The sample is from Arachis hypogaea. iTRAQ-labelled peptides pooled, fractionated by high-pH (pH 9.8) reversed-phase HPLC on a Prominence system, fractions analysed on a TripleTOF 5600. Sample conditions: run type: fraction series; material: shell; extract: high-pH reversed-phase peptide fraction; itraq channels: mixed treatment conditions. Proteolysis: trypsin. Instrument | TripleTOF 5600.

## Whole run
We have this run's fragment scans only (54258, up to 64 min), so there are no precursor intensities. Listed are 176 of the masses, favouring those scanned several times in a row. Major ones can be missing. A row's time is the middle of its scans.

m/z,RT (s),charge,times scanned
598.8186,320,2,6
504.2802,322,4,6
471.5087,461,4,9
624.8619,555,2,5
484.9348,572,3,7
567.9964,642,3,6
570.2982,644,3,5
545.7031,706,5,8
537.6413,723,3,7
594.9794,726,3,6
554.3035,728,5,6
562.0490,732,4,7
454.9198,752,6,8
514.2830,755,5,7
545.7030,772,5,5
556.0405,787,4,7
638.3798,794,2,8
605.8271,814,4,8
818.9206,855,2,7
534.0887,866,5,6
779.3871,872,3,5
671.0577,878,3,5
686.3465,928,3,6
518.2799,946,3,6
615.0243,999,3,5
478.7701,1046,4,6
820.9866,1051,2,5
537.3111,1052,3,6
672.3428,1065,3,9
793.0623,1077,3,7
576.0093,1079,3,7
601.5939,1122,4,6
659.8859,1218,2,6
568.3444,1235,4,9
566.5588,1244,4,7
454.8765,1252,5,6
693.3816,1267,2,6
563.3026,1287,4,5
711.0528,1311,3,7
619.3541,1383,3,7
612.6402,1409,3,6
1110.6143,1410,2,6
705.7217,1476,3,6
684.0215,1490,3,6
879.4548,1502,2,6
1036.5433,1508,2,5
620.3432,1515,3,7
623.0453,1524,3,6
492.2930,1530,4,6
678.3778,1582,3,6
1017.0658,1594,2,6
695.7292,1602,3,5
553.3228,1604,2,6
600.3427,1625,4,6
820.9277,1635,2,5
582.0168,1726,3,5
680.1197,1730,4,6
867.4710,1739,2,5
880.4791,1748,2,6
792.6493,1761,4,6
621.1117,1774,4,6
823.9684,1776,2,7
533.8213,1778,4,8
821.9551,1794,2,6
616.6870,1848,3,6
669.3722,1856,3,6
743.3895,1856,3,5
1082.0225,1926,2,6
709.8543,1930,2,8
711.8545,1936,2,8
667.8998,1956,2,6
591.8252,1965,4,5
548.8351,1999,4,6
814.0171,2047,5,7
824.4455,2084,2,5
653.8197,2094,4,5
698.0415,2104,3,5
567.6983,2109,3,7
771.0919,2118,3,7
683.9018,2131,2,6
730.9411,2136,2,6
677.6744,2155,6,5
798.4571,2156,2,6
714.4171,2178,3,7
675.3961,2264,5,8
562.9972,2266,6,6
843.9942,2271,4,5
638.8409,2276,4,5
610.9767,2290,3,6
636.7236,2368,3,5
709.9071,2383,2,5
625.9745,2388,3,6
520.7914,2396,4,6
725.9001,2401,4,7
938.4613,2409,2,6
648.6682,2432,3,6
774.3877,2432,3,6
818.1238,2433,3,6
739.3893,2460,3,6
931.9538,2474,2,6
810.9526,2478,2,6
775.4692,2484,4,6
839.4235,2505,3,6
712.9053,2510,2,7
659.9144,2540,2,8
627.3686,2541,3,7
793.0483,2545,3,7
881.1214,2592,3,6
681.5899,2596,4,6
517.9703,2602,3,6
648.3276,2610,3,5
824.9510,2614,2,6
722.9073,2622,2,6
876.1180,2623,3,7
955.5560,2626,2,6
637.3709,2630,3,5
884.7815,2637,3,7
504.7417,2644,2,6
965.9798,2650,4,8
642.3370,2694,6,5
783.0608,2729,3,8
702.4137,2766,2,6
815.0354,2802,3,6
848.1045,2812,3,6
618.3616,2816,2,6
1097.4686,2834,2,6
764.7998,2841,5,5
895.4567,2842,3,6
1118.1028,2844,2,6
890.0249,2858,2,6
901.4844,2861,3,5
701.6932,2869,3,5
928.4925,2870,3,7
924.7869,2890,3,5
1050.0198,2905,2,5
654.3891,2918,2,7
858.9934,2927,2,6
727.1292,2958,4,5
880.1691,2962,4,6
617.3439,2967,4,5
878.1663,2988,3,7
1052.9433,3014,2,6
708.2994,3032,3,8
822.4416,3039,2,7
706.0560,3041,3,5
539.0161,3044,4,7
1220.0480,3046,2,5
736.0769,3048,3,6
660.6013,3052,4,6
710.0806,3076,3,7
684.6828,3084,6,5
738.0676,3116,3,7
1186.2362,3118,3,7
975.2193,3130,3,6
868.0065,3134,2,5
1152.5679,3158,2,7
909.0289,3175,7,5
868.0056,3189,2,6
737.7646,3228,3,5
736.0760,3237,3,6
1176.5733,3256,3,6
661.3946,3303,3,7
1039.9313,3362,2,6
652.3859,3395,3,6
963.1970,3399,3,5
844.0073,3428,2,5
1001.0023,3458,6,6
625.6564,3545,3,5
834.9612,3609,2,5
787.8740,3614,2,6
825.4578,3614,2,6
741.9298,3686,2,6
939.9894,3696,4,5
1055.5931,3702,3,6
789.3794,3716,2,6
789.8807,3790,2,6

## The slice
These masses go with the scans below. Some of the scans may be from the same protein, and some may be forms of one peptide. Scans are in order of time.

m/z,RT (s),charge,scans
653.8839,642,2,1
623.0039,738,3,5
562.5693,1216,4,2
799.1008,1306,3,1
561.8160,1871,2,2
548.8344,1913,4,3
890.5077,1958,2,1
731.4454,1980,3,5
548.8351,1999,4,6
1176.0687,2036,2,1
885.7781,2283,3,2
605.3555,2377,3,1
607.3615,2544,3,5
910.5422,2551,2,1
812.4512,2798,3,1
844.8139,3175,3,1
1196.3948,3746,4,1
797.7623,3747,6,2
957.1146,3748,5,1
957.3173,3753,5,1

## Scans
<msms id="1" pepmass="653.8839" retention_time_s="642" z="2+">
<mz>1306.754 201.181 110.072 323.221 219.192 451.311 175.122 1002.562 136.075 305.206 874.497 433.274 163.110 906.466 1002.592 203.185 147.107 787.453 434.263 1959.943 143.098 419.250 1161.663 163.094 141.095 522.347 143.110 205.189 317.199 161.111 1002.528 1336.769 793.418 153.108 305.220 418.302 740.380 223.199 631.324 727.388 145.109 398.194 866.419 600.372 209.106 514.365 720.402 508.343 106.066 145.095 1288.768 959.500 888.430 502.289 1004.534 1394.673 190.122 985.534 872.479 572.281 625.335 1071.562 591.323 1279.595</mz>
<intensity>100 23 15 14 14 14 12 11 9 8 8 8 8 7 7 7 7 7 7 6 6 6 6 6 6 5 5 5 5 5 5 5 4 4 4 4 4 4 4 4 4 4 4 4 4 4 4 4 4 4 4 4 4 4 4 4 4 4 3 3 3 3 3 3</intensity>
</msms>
Peak annotations:
y1+ 175.122
y4+ 514.365
y7+ 787.453
y8+ 874.497
b1+ 433.274
b6+ 906.466
b2-H2O+ 502.289
b7-NH3+ 1002.528
prec+ 1306.754
Peptide candidates:
1) [iTRAQ8plex]-QSGSEIIIR - strong, 90%

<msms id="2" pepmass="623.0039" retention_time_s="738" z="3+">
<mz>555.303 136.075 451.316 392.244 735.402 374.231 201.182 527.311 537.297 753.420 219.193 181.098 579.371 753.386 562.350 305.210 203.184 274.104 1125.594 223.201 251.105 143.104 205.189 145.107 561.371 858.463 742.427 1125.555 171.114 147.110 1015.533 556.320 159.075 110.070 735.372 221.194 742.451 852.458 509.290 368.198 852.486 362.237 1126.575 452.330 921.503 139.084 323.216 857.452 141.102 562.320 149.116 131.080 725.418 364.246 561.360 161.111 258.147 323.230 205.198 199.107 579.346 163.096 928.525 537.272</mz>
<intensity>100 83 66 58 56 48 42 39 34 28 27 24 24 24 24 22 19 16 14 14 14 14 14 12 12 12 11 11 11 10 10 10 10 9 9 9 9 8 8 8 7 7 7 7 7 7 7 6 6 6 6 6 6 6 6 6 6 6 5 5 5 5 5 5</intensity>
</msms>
Peak annotations:
y1+ 451.316
y2+ 579.371
y3+ 742.451
y4+ 857.452
y6+ 1015.533
b1+ 392.244
b2+ 555.303
b4+ 753.420
b5+ 852.486
b8+ 1125.555
y2-H2O+ 561.360
y2-NH3+ 562.350
y3-NH3+ 725.418
b2-H2O+ 537.297
b4-H2O+ 735.402
b6-H2O+ 921.503
a1+ 364.246
a2+ 527.311
int. SA-CO 131.080
int. SA 159.075
int. PT-CO 171.114
int. PT-H2O 181.098
int. PT 199.107
int. SAD 274.104
Y immonium 136.075
intact tag 305.210
Peptide candidates:
1) [iTRAQ8plex]-SYPTVSADYQK[iTRAQ8plex] - very strong, 99%

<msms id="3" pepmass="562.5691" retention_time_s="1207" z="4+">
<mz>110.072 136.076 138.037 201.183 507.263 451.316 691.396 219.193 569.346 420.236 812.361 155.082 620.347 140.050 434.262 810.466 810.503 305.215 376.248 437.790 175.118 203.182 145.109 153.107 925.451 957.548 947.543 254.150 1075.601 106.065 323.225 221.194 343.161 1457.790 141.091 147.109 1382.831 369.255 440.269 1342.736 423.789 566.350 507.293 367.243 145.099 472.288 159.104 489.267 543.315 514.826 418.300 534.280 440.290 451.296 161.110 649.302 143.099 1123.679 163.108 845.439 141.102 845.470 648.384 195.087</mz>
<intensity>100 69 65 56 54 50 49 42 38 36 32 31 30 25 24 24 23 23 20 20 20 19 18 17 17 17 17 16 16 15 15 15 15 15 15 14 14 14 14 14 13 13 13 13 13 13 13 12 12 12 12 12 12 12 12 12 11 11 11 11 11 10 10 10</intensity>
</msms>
Peak annotations:
y1+ 175.118
y4+ 472.288
y5+ 569.346
y9+ 947.543
y13+ 1457.790
y15+++ 543.315
b1+ 420.236
b2+ 507.263
b3+ 620.347
b4+ 691.396
b2-H2O+ 489.267
H immonium 110.072
Y immonium 136.076
intact tag 305.215
Peptide candidates:
1) [iTRAQ8plex]-DSLAVYPLHHGLAPPISR - very strong, 99%

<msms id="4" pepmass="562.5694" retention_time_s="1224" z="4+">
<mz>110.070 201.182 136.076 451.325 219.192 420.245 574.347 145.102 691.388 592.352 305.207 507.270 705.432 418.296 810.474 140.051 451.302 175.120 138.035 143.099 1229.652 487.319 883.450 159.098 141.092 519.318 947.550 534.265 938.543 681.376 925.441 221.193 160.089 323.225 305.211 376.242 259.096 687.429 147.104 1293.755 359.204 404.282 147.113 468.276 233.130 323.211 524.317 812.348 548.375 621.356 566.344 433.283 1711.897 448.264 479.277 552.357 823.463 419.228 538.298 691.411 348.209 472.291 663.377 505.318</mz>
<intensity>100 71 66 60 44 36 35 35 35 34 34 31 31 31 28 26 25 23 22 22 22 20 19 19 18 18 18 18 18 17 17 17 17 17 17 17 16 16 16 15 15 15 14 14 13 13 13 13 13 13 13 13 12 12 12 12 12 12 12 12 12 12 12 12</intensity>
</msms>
The same precursor as scan 3 and at about the same time. Shared peaks include that scan's b1+, b2+, b4+, y1+, y4+ and y9+.
Peak annotations:
y1+ 175.120
y4+ 472.291
y8+ 810.474
y9+ 947.550
b1+ 420.245
b2+ 507.270
b4+ 691.388
a2+ 479.277
a3+ 592.352
H immonium 110.070
Y immonium 136.076
Peptide candidates:
1) [iTRAQ8plex]-DSLAVYPLHHGLAPPISR - strong, 90%

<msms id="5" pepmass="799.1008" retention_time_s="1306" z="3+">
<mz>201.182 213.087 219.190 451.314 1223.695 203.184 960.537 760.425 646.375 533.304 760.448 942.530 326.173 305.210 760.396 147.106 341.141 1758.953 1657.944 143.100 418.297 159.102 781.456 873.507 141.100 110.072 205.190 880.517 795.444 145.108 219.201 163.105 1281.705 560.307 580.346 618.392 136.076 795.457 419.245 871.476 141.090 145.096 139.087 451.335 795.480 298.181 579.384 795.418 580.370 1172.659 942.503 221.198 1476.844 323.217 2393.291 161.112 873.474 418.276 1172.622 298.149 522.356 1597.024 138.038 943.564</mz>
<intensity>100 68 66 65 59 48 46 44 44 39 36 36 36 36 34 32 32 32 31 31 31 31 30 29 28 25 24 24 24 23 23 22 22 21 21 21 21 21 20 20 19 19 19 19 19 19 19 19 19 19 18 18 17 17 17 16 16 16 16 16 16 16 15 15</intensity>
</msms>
Peak annotations:
y1+ 451.314
y2+ 580.370
y4+ 795.457
y8+ 1223.695
b2+ 533.304
b3+ 646.375
b4+ 760.425
b5+ 873.507
b6+ 960.537
b8+ 1172.622
b6-H2O+ 942.530
a3+ 618.392
int. PDI 326.173
intact tag 305.210
Peptide candidates:
1) [iTRAQ8plex]-NNINLSPDISEVSQEK[iTRAQ8plex] - very strong, 99%

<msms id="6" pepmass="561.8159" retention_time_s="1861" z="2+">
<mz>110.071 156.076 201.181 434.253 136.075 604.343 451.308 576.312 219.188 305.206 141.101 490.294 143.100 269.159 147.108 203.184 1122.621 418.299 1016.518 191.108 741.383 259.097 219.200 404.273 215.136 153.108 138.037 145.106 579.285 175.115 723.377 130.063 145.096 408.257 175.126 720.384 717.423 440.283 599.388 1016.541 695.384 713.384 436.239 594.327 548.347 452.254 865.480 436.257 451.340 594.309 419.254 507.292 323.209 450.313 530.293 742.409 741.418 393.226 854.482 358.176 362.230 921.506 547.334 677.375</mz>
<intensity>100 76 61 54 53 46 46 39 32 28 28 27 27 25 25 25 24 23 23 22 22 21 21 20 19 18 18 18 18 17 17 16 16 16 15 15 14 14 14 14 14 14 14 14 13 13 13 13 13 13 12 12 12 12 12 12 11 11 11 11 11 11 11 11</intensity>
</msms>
Peak annotations:
y1+ 156.076
y2+ 269.159
b1+ 436.257
b2+ 507.292
b3+ 594.327
b4+ 741.383
b5+ 854.482
b3-H2O+ 576.312
b4-H2O+ 723.377
a1+ 408.257
H immonium 110.071
Peptide candidates:
1) [iTRAQ8plex]-MASFILH - strong, 90%
2) [iTRAQ8plex]-MASFIIH - very weak, 5%
Mass alone cannot separate the I and L versions.

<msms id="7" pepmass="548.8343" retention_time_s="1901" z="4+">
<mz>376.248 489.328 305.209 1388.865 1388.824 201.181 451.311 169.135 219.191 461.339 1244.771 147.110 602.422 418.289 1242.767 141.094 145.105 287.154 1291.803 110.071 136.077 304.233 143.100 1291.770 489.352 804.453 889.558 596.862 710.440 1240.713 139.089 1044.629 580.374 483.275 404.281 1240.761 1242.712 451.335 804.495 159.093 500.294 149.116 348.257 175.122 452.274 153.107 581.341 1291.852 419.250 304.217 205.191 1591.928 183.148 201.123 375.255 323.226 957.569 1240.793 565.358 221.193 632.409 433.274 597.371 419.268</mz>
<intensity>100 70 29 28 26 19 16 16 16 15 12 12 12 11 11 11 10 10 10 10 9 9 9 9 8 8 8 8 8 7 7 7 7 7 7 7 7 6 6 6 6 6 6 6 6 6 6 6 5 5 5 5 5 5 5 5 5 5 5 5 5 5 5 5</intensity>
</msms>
Peak annotations:
y1+ 451.311
y5+ 889.558
y7++ 596.862
y8+ 1291.803
y9+ 1388.865
b1+ 376.248
b2+ 489.328
b3+ 602.422
a1+ 348.257
a2+ 461.339
int. PVFR 500.294
intact tag 305.209
Peptide candidates:
1) [iTRAQ8plex]-ALLSDPVFRPLVEK[iTRAQ8plex] - very strong, 99%

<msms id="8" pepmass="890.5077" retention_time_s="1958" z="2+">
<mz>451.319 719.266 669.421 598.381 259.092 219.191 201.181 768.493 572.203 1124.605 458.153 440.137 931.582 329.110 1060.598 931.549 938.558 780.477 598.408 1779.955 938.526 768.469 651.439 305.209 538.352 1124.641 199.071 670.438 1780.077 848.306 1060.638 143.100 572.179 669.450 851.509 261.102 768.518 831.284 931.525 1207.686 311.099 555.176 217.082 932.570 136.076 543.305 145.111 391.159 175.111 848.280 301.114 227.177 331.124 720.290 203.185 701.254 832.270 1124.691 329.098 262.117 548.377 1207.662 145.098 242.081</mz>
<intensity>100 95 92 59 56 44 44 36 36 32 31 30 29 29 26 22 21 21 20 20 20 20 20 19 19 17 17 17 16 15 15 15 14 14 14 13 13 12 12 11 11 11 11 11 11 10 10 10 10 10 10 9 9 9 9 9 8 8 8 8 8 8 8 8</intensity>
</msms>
Peak annotations:
y1+ 451.319
y2+ 538.352
y3+ 651.439
y4+ 780.477
y5+ 851.509
y6+ 938.558
y7+ 1124.641
b2+ 227.177
b5+ 543.305
Peptide candidates:
1) ILTTNLWSAELSK[iTRAQ8plex] - strong, 95%

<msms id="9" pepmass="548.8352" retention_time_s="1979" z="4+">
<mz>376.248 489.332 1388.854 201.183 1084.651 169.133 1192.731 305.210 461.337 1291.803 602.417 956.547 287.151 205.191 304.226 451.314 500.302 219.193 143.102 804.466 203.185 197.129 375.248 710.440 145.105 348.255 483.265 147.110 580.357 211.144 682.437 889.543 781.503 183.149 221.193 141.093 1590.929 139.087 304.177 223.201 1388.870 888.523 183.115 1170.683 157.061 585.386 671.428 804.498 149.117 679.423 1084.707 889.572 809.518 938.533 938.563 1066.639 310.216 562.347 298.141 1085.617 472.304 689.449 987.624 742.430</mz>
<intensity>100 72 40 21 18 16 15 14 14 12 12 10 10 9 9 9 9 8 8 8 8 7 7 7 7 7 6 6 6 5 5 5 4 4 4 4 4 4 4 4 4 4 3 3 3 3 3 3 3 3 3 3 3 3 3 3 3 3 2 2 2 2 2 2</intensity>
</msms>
Same precursor as scan 7. The peaks in common include scan 7's b1+, b2+, b3+, y1+, y5+, y8+ and y9+.
Peak annotations:
y1+ 451.314
y2+ 580.357
y3+ 679.423
y5+ 889.572
y7+ 1192.731
y8+ 1291.803
y9+ 1388.854
y11+ 1590.929
b1+ 376.248
b2+ 489.332
b3+ 602.417
b4+ 689.449
b5+ 804.466
y2-H2O+ 562.347
b4-H2O+ 671.428
a1+ 348.255
a2+ 461.337
int. PV-CO 169.133
int. PL-CO 183.149
int. PV 197.129
int. PL 211.144
int. FR 304.177
intact tag 305.210
Peptide candidates:
1) [iTRAQ8plex]-ALLSDPVFRPLVEK[iTRAQ8plex] - very strong, 99%

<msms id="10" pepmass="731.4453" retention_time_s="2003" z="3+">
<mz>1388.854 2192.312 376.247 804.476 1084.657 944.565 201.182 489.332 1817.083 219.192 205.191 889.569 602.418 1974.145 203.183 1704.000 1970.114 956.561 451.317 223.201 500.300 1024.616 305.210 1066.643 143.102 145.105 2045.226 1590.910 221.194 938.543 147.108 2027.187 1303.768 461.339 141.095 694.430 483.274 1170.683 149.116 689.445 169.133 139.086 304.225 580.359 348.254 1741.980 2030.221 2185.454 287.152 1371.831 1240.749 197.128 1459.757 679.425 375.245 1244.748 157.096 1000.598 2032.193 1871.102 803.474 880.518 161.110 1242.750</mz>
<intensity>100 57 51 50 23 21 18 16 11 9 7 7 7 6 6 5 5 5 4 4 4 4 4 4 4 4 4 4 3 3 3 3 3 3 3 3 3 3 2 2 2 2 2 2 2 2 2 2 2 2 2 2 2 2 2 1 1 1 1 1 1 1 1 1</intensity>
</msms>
The same neutral mass as scan 9, in a different charge state and at about the same time. Shared peaks include scan 9's b4+, b5+, y1+, y2+, y3+, y5+, y9+ and y11+.
Peak annotations:
y1+ 451.317
y2+ 580.359
y3+ 679.425
y5+ 889.569
y9+ 1388.854
y11+ 1590.910
y12+ 1704.000
y13+ 1817.083
b1+ 376.247
b2+ 489.332
b3+ 602.418
b4+ 689.445
b5+ 804.476
b7+ 1000.598
b9+ 1303.768
y9-NH3+ 1371.831
a1+ 348.254
a2+ 461.339
prec+ 2192.312
int. PV-CO 169.133
int. PV 197.128
int. PVFR 500.300
intact tag 305.210
Peptide candidates:
1) [iTRAQ8plex]-ALLSDPVFRPLVEK[iTRAQ8plex] - very strong, 99%

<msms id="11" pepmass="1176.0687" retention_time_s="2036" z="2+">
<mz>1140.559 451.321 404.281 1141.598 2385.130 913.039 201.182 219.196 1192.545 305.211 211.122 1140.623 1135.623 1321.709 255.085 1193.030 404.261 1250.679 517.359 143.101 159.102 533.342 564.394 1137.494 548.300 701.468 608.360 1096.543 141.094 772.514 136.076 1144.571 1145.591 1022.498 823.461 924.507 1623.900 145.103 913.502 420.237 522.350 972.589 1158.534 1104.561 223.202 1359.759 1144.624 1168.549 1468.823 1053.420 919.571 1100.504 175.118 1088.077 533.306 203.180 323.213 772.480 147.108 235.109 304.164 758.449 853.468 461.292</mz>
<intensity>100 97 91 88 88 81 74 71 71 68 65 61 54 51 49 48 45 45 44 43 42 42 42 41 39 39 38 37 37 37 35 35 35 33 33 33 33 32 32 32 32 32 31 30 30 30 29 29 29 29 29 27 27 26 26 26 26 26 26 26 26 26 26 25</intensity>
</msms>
Peak annotations:
y1+ 451.321
y2+ 564.394
y3+ 701.468
y4+ 772.514
y6+ 972.589
y7+ 1135.623
y8+ 1250.679
y9+ 1321.709
b2+ 235.109
Y immonium 136.076
Peptide candidates:
1) YAADEDAFFADYAEAHLK[iTRAQ8plex] - strong, 90%

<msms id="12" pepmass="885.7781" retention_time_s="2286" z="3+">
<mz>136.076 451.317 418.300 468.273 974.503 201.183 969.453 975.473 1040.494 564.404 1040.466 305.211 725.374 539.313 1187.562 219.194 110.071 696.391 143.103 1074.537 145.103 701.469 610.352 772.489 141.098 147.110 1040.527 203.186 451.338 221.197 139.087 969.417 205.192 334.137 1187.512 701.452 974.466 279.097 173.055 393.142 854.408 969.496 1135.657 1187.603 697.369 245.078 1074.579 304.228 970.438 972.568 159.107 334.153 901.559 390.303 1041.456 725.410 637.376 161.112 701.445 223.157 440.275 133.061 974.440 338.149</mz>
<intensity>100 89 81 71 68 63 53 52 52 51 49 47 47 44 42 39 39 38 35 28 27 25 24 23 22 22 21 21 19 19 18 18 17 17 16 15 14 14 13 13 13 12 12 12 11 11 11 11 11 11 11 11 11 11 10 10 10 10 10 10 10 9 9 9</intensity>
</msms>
Compared with scan 11, this peptide measures about 304.19 Da heavier. The peaks in common include scan 11's y1+, y2+, y3+ and y6+.
Peak annotations:
y1+ 451.317
y2+ 564.404
y3+ 701.469
y4+ 772.489
y6+ 972.568
y7+ 1135.657
b1+ 468.273
b2+ 539.313
b3+ 610.352
b4+ 725.374
b5+ 854.408
b6+ 969.453
b7+ 1040.494
b8+ 1187.562
a1+ 440.275
int. DE 245.078
int. DY 279.097
int. EAH 338.149
H immonium 110.071
Y immonium 136.076
intact tag 305.211
Peptide candidates:
1) [iTRAQ8plex]-YAADEDAFFADYAEAHLK[iTRAQ8plex] - very strong, 99%

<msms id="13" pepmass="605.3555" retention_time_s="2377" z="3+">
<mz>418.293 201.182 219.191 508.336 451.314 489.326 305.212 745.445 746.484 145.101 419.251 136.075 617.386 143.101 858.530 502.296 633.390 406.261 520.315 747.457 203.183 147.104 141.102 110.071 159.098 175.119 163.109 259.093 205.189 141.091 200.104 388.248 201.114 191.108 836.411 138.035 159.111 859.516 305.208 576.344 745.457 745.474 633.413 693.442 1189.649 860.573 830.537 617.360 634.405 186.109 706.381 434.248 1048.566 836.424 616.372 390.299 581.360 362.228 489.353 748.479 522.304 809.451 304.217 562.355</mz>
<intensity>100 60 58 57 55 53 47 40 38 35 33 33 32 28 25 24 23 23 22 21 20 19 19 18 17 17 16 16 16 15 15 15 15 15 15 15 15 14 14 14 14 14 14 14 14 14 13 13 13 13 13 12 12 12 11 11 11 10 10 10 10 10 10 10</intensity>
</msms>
Peak annotations:
y1+ 451.314
y2+ 508.336
y5+ 809.451
b1+ 418.293
b2+ 489.326
b3+ 617.386
b4+ 745.445
b5+ 858.530
b8-H2O+ 1189.649
a1+ 390.299
a5+ 830.537
intact tag 305.208
Peptide candidates:
1) [iTRAQ8plex]-IAQQLFDSVGK[iTRAQ8plex] - very strong, 99%

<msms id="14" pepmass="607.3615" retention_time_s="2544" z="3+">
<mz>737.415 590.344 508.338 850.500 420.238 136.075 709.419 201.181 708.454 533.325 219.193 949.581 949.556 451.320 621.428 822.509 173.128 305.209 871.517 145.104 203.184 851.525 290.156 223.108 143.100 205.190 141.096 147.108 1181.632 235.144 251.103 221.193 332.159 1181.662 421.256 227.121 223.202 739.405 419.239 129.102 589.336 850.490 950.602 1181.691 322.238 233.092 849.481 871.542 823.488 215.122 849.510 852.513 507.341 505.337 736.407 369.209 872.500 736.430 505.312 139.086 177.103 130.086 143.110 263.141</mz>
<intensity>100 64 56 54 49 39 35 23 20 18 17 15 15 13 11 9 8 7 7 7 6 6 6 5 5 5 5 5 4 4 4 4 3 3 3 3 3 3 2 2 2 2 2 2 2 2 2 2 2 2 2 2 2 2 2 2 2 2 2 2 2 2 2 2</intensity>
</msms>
Peak annotations:
y1+ 451.320
y2+ 508.338
y3+ 621.428
y4+ 708.454
y5+ 871.517
b1+ 420.238
b2+ 533.325
b3+ 590.344
b4+ 737.415
b5+ 850.500
b6+ 949.556
b8-H2O+ 1181.662
a2+ 505.337
a4+ 709.419
int. YS-CO 223.108
int. YS-H2O 233.092
int. VY-CO 235.144
int. YS 251.103
int. VY 263.141
Y immonium 136.075
Peptide candidates:
1) [iTRAQ8plex]-DIGFIVYSIGK[iTRAQ8plex] - very strong, 99%

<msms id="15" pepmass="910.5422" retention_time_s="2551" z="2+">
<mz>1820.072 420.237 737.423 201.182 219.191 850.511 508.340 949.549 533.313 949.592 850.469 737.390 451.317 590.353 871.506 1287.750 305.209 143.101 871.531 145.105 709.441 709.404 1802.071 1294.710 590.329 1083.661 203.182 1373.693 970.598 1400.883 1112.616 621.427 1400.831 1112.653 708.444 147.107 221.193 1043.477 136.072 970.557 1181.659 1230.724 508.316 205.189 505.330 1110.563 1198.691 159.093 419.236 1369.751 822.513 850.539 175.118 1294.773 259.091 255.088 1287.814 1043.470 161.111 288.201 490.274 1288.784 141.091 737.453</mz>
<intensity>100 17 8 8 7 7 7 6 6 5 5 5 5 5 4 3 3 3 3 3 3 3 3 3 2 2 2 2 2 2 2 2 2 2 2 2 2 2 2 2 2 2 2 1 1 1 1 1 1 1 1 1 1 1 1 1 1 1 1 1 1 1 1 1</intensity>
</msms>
The same neutral mass as scan 14, in a different charge state and at about the same time. The peaks in common include scan 14's b4+, b5+, b6+, y1+, y2+, y3+, y4+ and y5+.
Peak annotations:
y1+ 451.317
y2+ 508.340
y3+ 621.427
y4+ 708.444
y5+ 871.531
y6+ 970.598
y7+ 1083.661
y8+ 1230.724
y9+ 1287.750
y10+ 1400.831
b1+ 420.237
b2+ 533.313
b3+ 590.353
b4+ 737.423
b5+ 850.511
b6+ 949.549
b7+ 1112.616
b10+ 1369.751
b8-H2O+ 1181.659
b9-H2O+ 1294.710
a2+ 505.330
prec+ 1820.072
Y immonium 136.072
intact tag 305.209
Peptide candidates:
1) [iTRAQ8plex]-DIGFIVYSIGK[iTRAQ8plex] - very strong, 99%

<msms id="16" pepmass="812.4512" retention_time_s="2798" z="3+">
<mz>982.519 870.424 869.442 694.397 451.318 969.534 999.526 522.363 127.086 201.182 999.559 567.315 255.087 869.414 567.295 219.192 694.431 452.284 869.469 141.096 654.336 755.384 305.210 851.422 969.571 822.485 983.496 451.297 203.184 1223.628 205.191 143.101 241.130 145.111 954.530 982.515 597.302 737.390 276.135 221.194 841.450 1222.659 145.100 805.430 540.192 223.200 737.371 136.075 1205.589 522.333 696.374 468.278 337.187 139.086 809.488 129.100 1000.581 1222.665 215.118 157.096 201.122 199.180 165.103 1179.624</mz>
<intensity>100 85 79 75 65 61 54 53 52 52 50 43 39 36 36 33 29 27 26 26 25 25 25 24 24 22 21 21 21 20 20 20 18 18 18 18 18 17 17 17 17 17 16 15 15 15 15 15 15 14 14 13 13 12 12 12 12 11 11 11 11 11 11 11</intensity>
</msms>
Peak annotations:
y8+ 969.534
b1+ 468.278
b3+ 694.431
b6+ 982.519
Y immonium 136.075
Peptide candidates:
1) [iTRAQ8plex]-YLIGC[Carbamidomethyl]ANGSLLMLVRHTGR - weak, 60%

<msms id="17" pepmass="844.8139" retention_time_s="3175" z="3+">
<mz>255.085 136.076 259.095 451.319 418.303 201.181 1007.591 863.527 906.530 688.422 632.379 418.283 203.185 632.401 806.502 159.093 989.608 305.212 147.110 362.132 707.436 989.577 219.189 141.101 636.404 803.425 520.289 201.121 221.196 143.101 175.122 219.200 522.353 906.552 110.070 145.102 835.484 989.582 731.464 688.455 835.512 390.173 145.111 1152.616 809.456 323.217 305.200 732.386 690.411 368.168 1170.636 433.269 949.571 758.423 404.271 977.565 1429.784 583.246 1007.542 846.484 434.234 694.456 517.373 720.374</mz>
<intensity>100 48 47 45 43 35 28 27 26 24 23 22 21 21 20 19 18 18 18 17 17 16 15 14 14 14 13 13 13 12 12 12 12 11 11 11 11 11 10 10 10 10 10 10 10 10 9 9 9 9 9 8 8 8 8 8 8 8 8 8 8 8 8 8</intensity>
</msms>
Peak annotations:
y1+ 451.319
y2+ 522.353
y3+ 636.404
y4+ 707.436
y5+ 806.502
y6+ 863.527
b1+ 418.303
b2+ 517.373
b4+ 688.422
b5+ 835.484
b6+ 906.530
b7+ 1007.591
b8+ 1170.636
y4-NH3+ 690.411
y6-NH3+ 846.484
b7-H2O+ 989.577
b8-H2O+ 1152.616
Y immonium 136.076
intact tag 305.212
Peptide candidates:
1) [iTRAQ8plex]-IVGNFATYESAVLGVANAK[iTRAQ8plex] - very strong, 99%

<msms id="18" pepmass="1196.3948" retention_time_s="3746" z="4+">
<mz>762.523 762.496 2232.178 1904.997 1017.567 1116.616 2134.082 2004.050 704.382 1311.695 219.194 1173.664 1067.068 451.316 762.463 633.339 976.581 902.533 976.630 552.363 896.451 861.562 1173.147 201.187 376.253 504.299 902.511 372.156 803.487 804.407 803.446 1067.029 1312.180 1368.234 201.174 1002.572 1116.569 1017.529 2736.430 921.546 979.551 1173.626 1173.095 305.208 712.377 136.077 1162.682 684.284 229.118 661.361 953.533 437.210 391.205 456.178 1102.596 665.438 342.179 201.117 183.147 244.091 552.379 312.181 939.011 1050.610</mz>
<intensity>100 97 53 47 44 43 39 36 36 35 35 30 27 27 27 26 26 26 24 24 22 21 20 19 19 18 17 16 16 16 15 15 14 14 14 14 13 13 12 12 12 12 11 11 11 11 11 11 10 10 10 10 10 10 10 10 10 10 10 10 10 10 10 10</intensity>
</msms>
Peak annotations:
y1+ 451.316
y2+ 552.363
y3+ 665.438
y4+ 762.496
y5+ 861.562
y6+ 976.581
y13++ 902.511
b1+ 376.253
b2+ 504.299
b3+ 633.339
b4+ 704.382
b5+ 803.446
b6+ 902.533
b7+ 1017.567
b14++ 896.451
b15+ 1904.997
b16+ 2004.050
b17++ 1067.068
b18+ 2232.178
b18++ 1116.616
b19++ 1173.147
b21++ 1311.695
b22++ 1368.234
int. VE 229.118
int. NE 244.091
Y immonium 136.077
Peptide candidates:
1) [iTRAQ8plex]-AQEAVVN[Deamidated]GRPFSETLVEVLYNINEQLQTEDIDVPLTK[iTRAQ8plex] with an M+1 precursor - moderate, 75%
2) [iTRAQ8plex]-AQEAVVN[Deamidated]GRPFSETLVEVLYNIN[Deamidated]EQLQTEDIDVPLTK[iTRAQ8plex] - very weak, 5%
Deamidation and a 13C precursor both add about 1 Da.

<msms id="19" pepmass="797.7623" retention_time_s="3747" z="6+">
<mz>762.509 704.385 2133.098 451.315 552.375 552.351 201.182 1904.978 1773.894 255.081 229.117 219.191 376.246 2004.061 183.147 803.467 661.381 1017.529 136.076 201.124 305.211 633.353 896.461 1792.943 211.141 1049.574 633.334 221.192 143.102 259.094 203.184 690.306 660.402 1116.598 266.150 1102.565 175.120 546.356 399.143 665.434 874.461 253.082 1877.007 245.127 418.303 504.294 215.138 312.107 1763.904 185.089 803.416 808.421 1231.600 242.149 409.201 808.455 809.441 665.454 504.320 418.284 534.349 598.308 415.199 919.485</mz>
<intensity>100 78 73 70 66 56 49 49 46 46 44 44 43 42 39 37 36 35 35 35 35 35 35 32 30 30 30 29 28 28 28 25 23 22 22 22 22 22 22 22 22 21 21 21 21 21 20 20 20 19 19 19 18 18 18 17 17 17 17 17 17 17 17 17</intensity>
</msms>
Peak annotations:
y1+ 451.315
y2+ 552.375
y3+ 665.454
y4+ 762.509
b1+ 376.246
b3+ 633.353
b4+ 704.385
b5+ 803.467
b14++ 896.461
b15+ 1904.978
b16+ 2004.061
b17+ 2133.098
b18++ 1116.598
y2-H2O+ 534.349
b14-H2O+ 1773.894
a15+ 1877.007
Y immonium 136.076
intact tag 305.211
Peptide candidates:
1) [iTRAQ8plex]-AQEAVVN[Deamidated]GRPFSETLVEVLYNINEQLQTEDIDVPLTK[iTRAQ8plex] - moderate, 80%

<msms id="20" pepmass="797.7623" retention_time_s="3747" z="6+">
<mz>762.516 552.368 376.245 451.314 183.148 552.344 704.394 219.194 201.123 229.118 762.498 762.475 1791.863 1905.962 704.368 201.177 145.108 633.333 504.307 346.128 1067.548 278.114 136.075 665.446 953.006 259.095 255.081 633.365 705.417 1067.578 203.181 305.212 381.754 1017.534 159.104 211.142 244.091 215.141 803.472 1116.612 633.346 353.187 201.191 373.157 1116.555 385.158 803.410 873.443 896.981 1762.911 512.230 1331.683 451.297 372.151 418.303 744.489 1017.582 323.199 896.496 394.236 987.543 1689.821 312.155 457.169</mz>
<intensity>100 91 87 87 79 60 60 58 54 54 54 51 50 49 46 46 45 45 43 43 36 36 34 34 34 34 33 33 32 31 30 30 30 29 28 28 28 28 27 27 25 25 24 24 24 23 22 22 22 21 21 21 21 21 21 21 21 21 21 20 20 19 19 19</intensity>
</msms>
Peak annotations:
y1+ 451.314
y2+ 552.368
y3+ 665.446
y4+ 762.498
y4++ 381.754
b1+ 376.245
b2+ 504.307
b3+ 633.346
b4+ 704.394
b5+ 803.472
b7+ 1017.534
b15++ 953.006
b18++ 1116.612
y4-H2O+ 744.489
int. DVP 312.155
int. NEQ 372.151
Y immonium 136.075
intact tag 305.212
Peptide candidates:
1) [iTRAQ8plex]-AQEAVVN[Deamidated]GRPFSETLVEVLYNINEQLQTEDIDVPLTK[iTRAQ8plex] - strong, 85%

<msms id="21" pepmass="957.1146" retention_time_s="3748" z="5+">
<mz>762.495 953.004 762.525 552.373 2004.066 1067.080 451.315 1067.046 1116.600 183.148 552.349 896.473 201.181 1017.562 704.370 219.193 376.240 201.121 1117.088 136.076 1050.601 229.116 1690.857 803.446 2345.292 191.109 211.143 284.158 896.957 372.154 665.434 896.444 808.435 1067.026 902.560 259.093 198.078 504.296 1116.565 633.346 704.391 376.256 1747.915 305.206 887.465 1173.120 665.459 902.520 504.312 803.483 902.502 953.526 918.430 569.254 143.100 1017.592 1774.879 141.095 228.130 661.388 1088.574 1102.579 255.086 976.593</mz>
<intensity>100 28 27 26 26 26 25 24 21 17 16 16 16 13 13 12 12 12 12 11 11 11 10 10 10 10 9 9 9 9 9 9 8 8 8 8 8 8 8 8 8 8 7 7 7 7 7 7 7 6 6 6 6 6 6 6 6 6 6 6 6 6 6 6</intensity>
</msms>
The same neutral mass as scan 20, in a different charge state and at about the same time. The peaks in common include scan 20's b3+, b4+, b15++, b18++, y1+, y2+, y3+ and y4+.
Peak annotations:
y1+ 451.315
y2+ 552.373
y3+ 665.459
y4+ 762.495
y6+ 976.593
y13++ 902.502
b1+ 376.256
b2+ 504.312
b3+ 633.346
b4+ 704.391
b5+ 803.446
b6+ 902.520
b7+ 1017.562
b13+ 1690.857
b14++ 896.473
b15++ 953.004
b16+ 2004.066
b17++ 1067.046
b18++ 1116.600
b19+ 2345.292
b19++ 1173.120
b14-NH3+ 1774.879
b14-H2O++ 887.465
prec-H2O^5 953.526
int. PL-CO 183.148
int. VE-CO 201.121
int. PL 211.143
int. VE 229.116
Y immonium 136.076
Peptide candidates:
1) [iTRAQ8plex]-AQEAVVN[Deamidated]GRPFSETLVEVLYNINEQLQTEDIDVPLTK[iTRAQ8plex] - very strong, 98%

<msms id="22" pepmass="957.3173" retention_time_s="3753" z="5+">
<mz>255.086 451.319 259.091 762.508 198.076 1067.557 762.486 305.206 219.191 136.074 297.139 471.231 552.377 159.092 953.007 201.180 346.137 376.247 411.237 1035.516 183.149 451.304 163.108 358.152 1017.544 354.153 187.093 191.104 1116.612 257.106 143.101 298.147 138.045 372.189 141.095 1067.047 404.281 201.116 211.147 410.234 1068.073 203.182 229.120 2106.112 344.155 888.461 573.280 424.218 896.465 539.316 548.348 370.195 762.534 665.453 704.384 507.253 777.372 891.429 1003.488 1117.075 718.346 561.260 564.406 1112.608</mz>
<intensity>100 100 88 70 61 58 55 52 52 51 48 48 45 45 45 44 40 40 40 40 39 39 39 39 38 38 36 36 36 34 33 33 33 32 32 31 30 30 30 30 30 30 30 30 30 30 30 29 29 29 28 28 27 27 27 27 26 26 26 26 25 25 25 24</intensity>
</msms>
Peak annotations:
y1+ 451.319
y3+ 665.453
y4+ 762.508
b1+ 376.247
b4+ 704.384
b7+ 1017.544
b14++ 896.465
b15++ 953.007
b17++ 1067.047
b18++ 1116.612
Y immonium 136.074
b17++ 13C 1067.557
Peptide candidates:
1) [iTRAQ8plex]-AQEAVVN[Deamidated]GRPFSETLVEVLYNINEQLQTEDIDVPLTK[iTRAQ8plex] with an M+1 precursor - moderate, 70%
2) [iTRAQ8plex]-AQEAVVN[Deamidated]GRPFSETLVEVLYNIN[Deamidated]EQLQTEDIDVPLTK[iTRAQ8plex] - very weak, 10%
3) [iTRAQ8plex]-AQEAVVN[Deamidated]GRPFSETLVEVLYN[Deamidated]INEQLQTEDIDVPLTK[iTRAQ8plex] - very weak, 10%

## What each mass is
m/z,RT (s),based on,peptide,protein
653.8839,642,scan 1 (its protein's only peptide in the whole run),[iTRAQ8plex]-QSGSEIIIR,Alpha-N-acetylglucosaminidase (A0A445BZY6) (rests on one peptide)
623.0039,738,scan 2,[iTRAQ8plex]-SYPTVSADYQK[iTRAQ8plex],APX
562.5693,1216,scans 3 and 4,[iTRAQ8plex]-DSLAVYPLHHGLAPPISR,Nuclear pore complex protein Nup85 (A0A444YUB1)
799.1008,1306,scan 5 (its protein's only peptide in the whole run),[iTRAQ8plex]-NNINLSPDISEVSQEK[iTRAQ8plex],MINDY deubiquitinase domain-containing protein (A0A444Z918) (rests on one peptide)
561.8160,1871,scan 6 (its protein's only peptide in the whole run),[iTRAQ8plex]-MASFILH,Alpha/beta hydrolase fold-3 domain-containing protein (A0A445D803) (rests on one peptide)
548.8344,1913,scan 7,[iTRAQ8plex]-ALLSDPVFRPLVEK[iTRAQ8plex],APX
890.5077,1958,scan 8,ILTTNLWSAELSK[iTRAQ8plex],UDP-glucose 6-dehydrogenase (A0A445DBF2)
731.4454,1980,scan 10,[iTRAQ8plex]-ALLSDPVFRPLVEK[iTRAQ8plex],APX
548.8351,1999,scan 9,[iTRAQ8plex]-ALLSDPVFRPLVEK[iTRAQ8plex],APX
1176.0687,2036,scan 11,YAADEDAFFADYAEAHLK[iTRAQ8plex],APX
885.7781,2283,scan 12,[iTRAQ8plex]-YAADEDAFFADYAEAHLK[iTRAQ8plex],APX
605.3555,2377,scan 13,[iTRAQ8plex]-IAQQLFDSVGK[iTRAQ8plex],Nuclear pore complex protein Nup85 (A0A444YUB1)
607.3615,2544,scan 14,[iTRAQ8plex]-DIGFIVYSIGK[iTRAQ8plex],UDP-glucose 6-dehydrogenase (A0A445DBF2)
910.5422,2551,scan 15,[iTRAQ8plex]-DIGFIVYSIGK[iTRAQ8plex],UDP-glucose 6-dehydrogenase (A0A445DBF2)
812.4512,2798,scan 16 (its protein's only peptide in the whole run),[iTRAQ8plex]-YLIGC[Carbamidomethyl]ANGSLLMLVRHTGR (uncertain),"KIB1-4 beta-propeller domain-containing protein (A0A444ZC62), if the peptide is right (rests on one peptide)"
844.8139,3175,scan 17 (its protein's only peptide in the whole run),[iTRAQ8plex]-IVGNFATYESAVLGVANAK[iTRAQ8plex],Saccharopine dehydrogenase NADP binding domain-containing protein (A0A445DBJ9) (rests on one peptide)
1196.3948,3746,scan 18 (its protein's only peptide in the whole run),[iTRAQ8plex]-AQEAVVN[Deamidated]GRPFSETLVEVLYNINEQLQTEDIDVPLTK[iTRAQ8plex] with an M+1 precursor (uncertain),"F-ATPase gamma subunit (A0A445DJL9), if the peptide is right (rests on one peptide)"
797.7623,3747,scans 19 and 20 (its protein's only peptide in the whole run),[iTRAQ8plex]-AQEAVVN[Deamidated]GRPFSETLVEVLYNINEQLQTEDIDVPLTK[iTRAQ8plex],F-ATPase gamma subunit (A0A445DJL9) (rests on one peptide)
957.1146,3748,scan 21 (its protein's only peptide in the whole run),[iTRAQ8plex]-AQEAVVN[Deamidated]GRPFSETLVEVLYNINEQLQTEDIDVPLTK[iTRAQ8plex],F-ATPase gamma subunit (A0A445DJL9) (rests on one peptide)
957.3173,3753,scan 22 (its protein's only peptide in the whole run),[iTRAQ8plex]-AQEAVVN[Deamidated]GRPFSETLVEVLYNINEQLQTEDIDVPLTK[iTRAQ8plex] with an M+1 precursor (modification uncertain),F-ATPase gamma subunit (A0A445DJL9) (rests on one peptide)

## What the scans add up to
- Scans 2, 7, 9, 10, 11 and 12: 3 peptides of L-ascorbate peroxidase (APX, A1Z1T1). These scans cover residues 4-14 and 210-241 of its 250 residues.
- Scans 3, 4 and 13: 2 peptides of Nuclear pore complex protein Nup85 (Ahy_B06g085370, A0A444YUB1). These scans cover residues 23-40 and 562-572 of its 716 residues.
- Scans 8, 14 and 15: 2 peptides of UDP-glucose 6-dehydrogenase (Ahy_A04g017558, A0A445DBF2). These scans cover residues 214-226 and 467-477 of its 491 residues.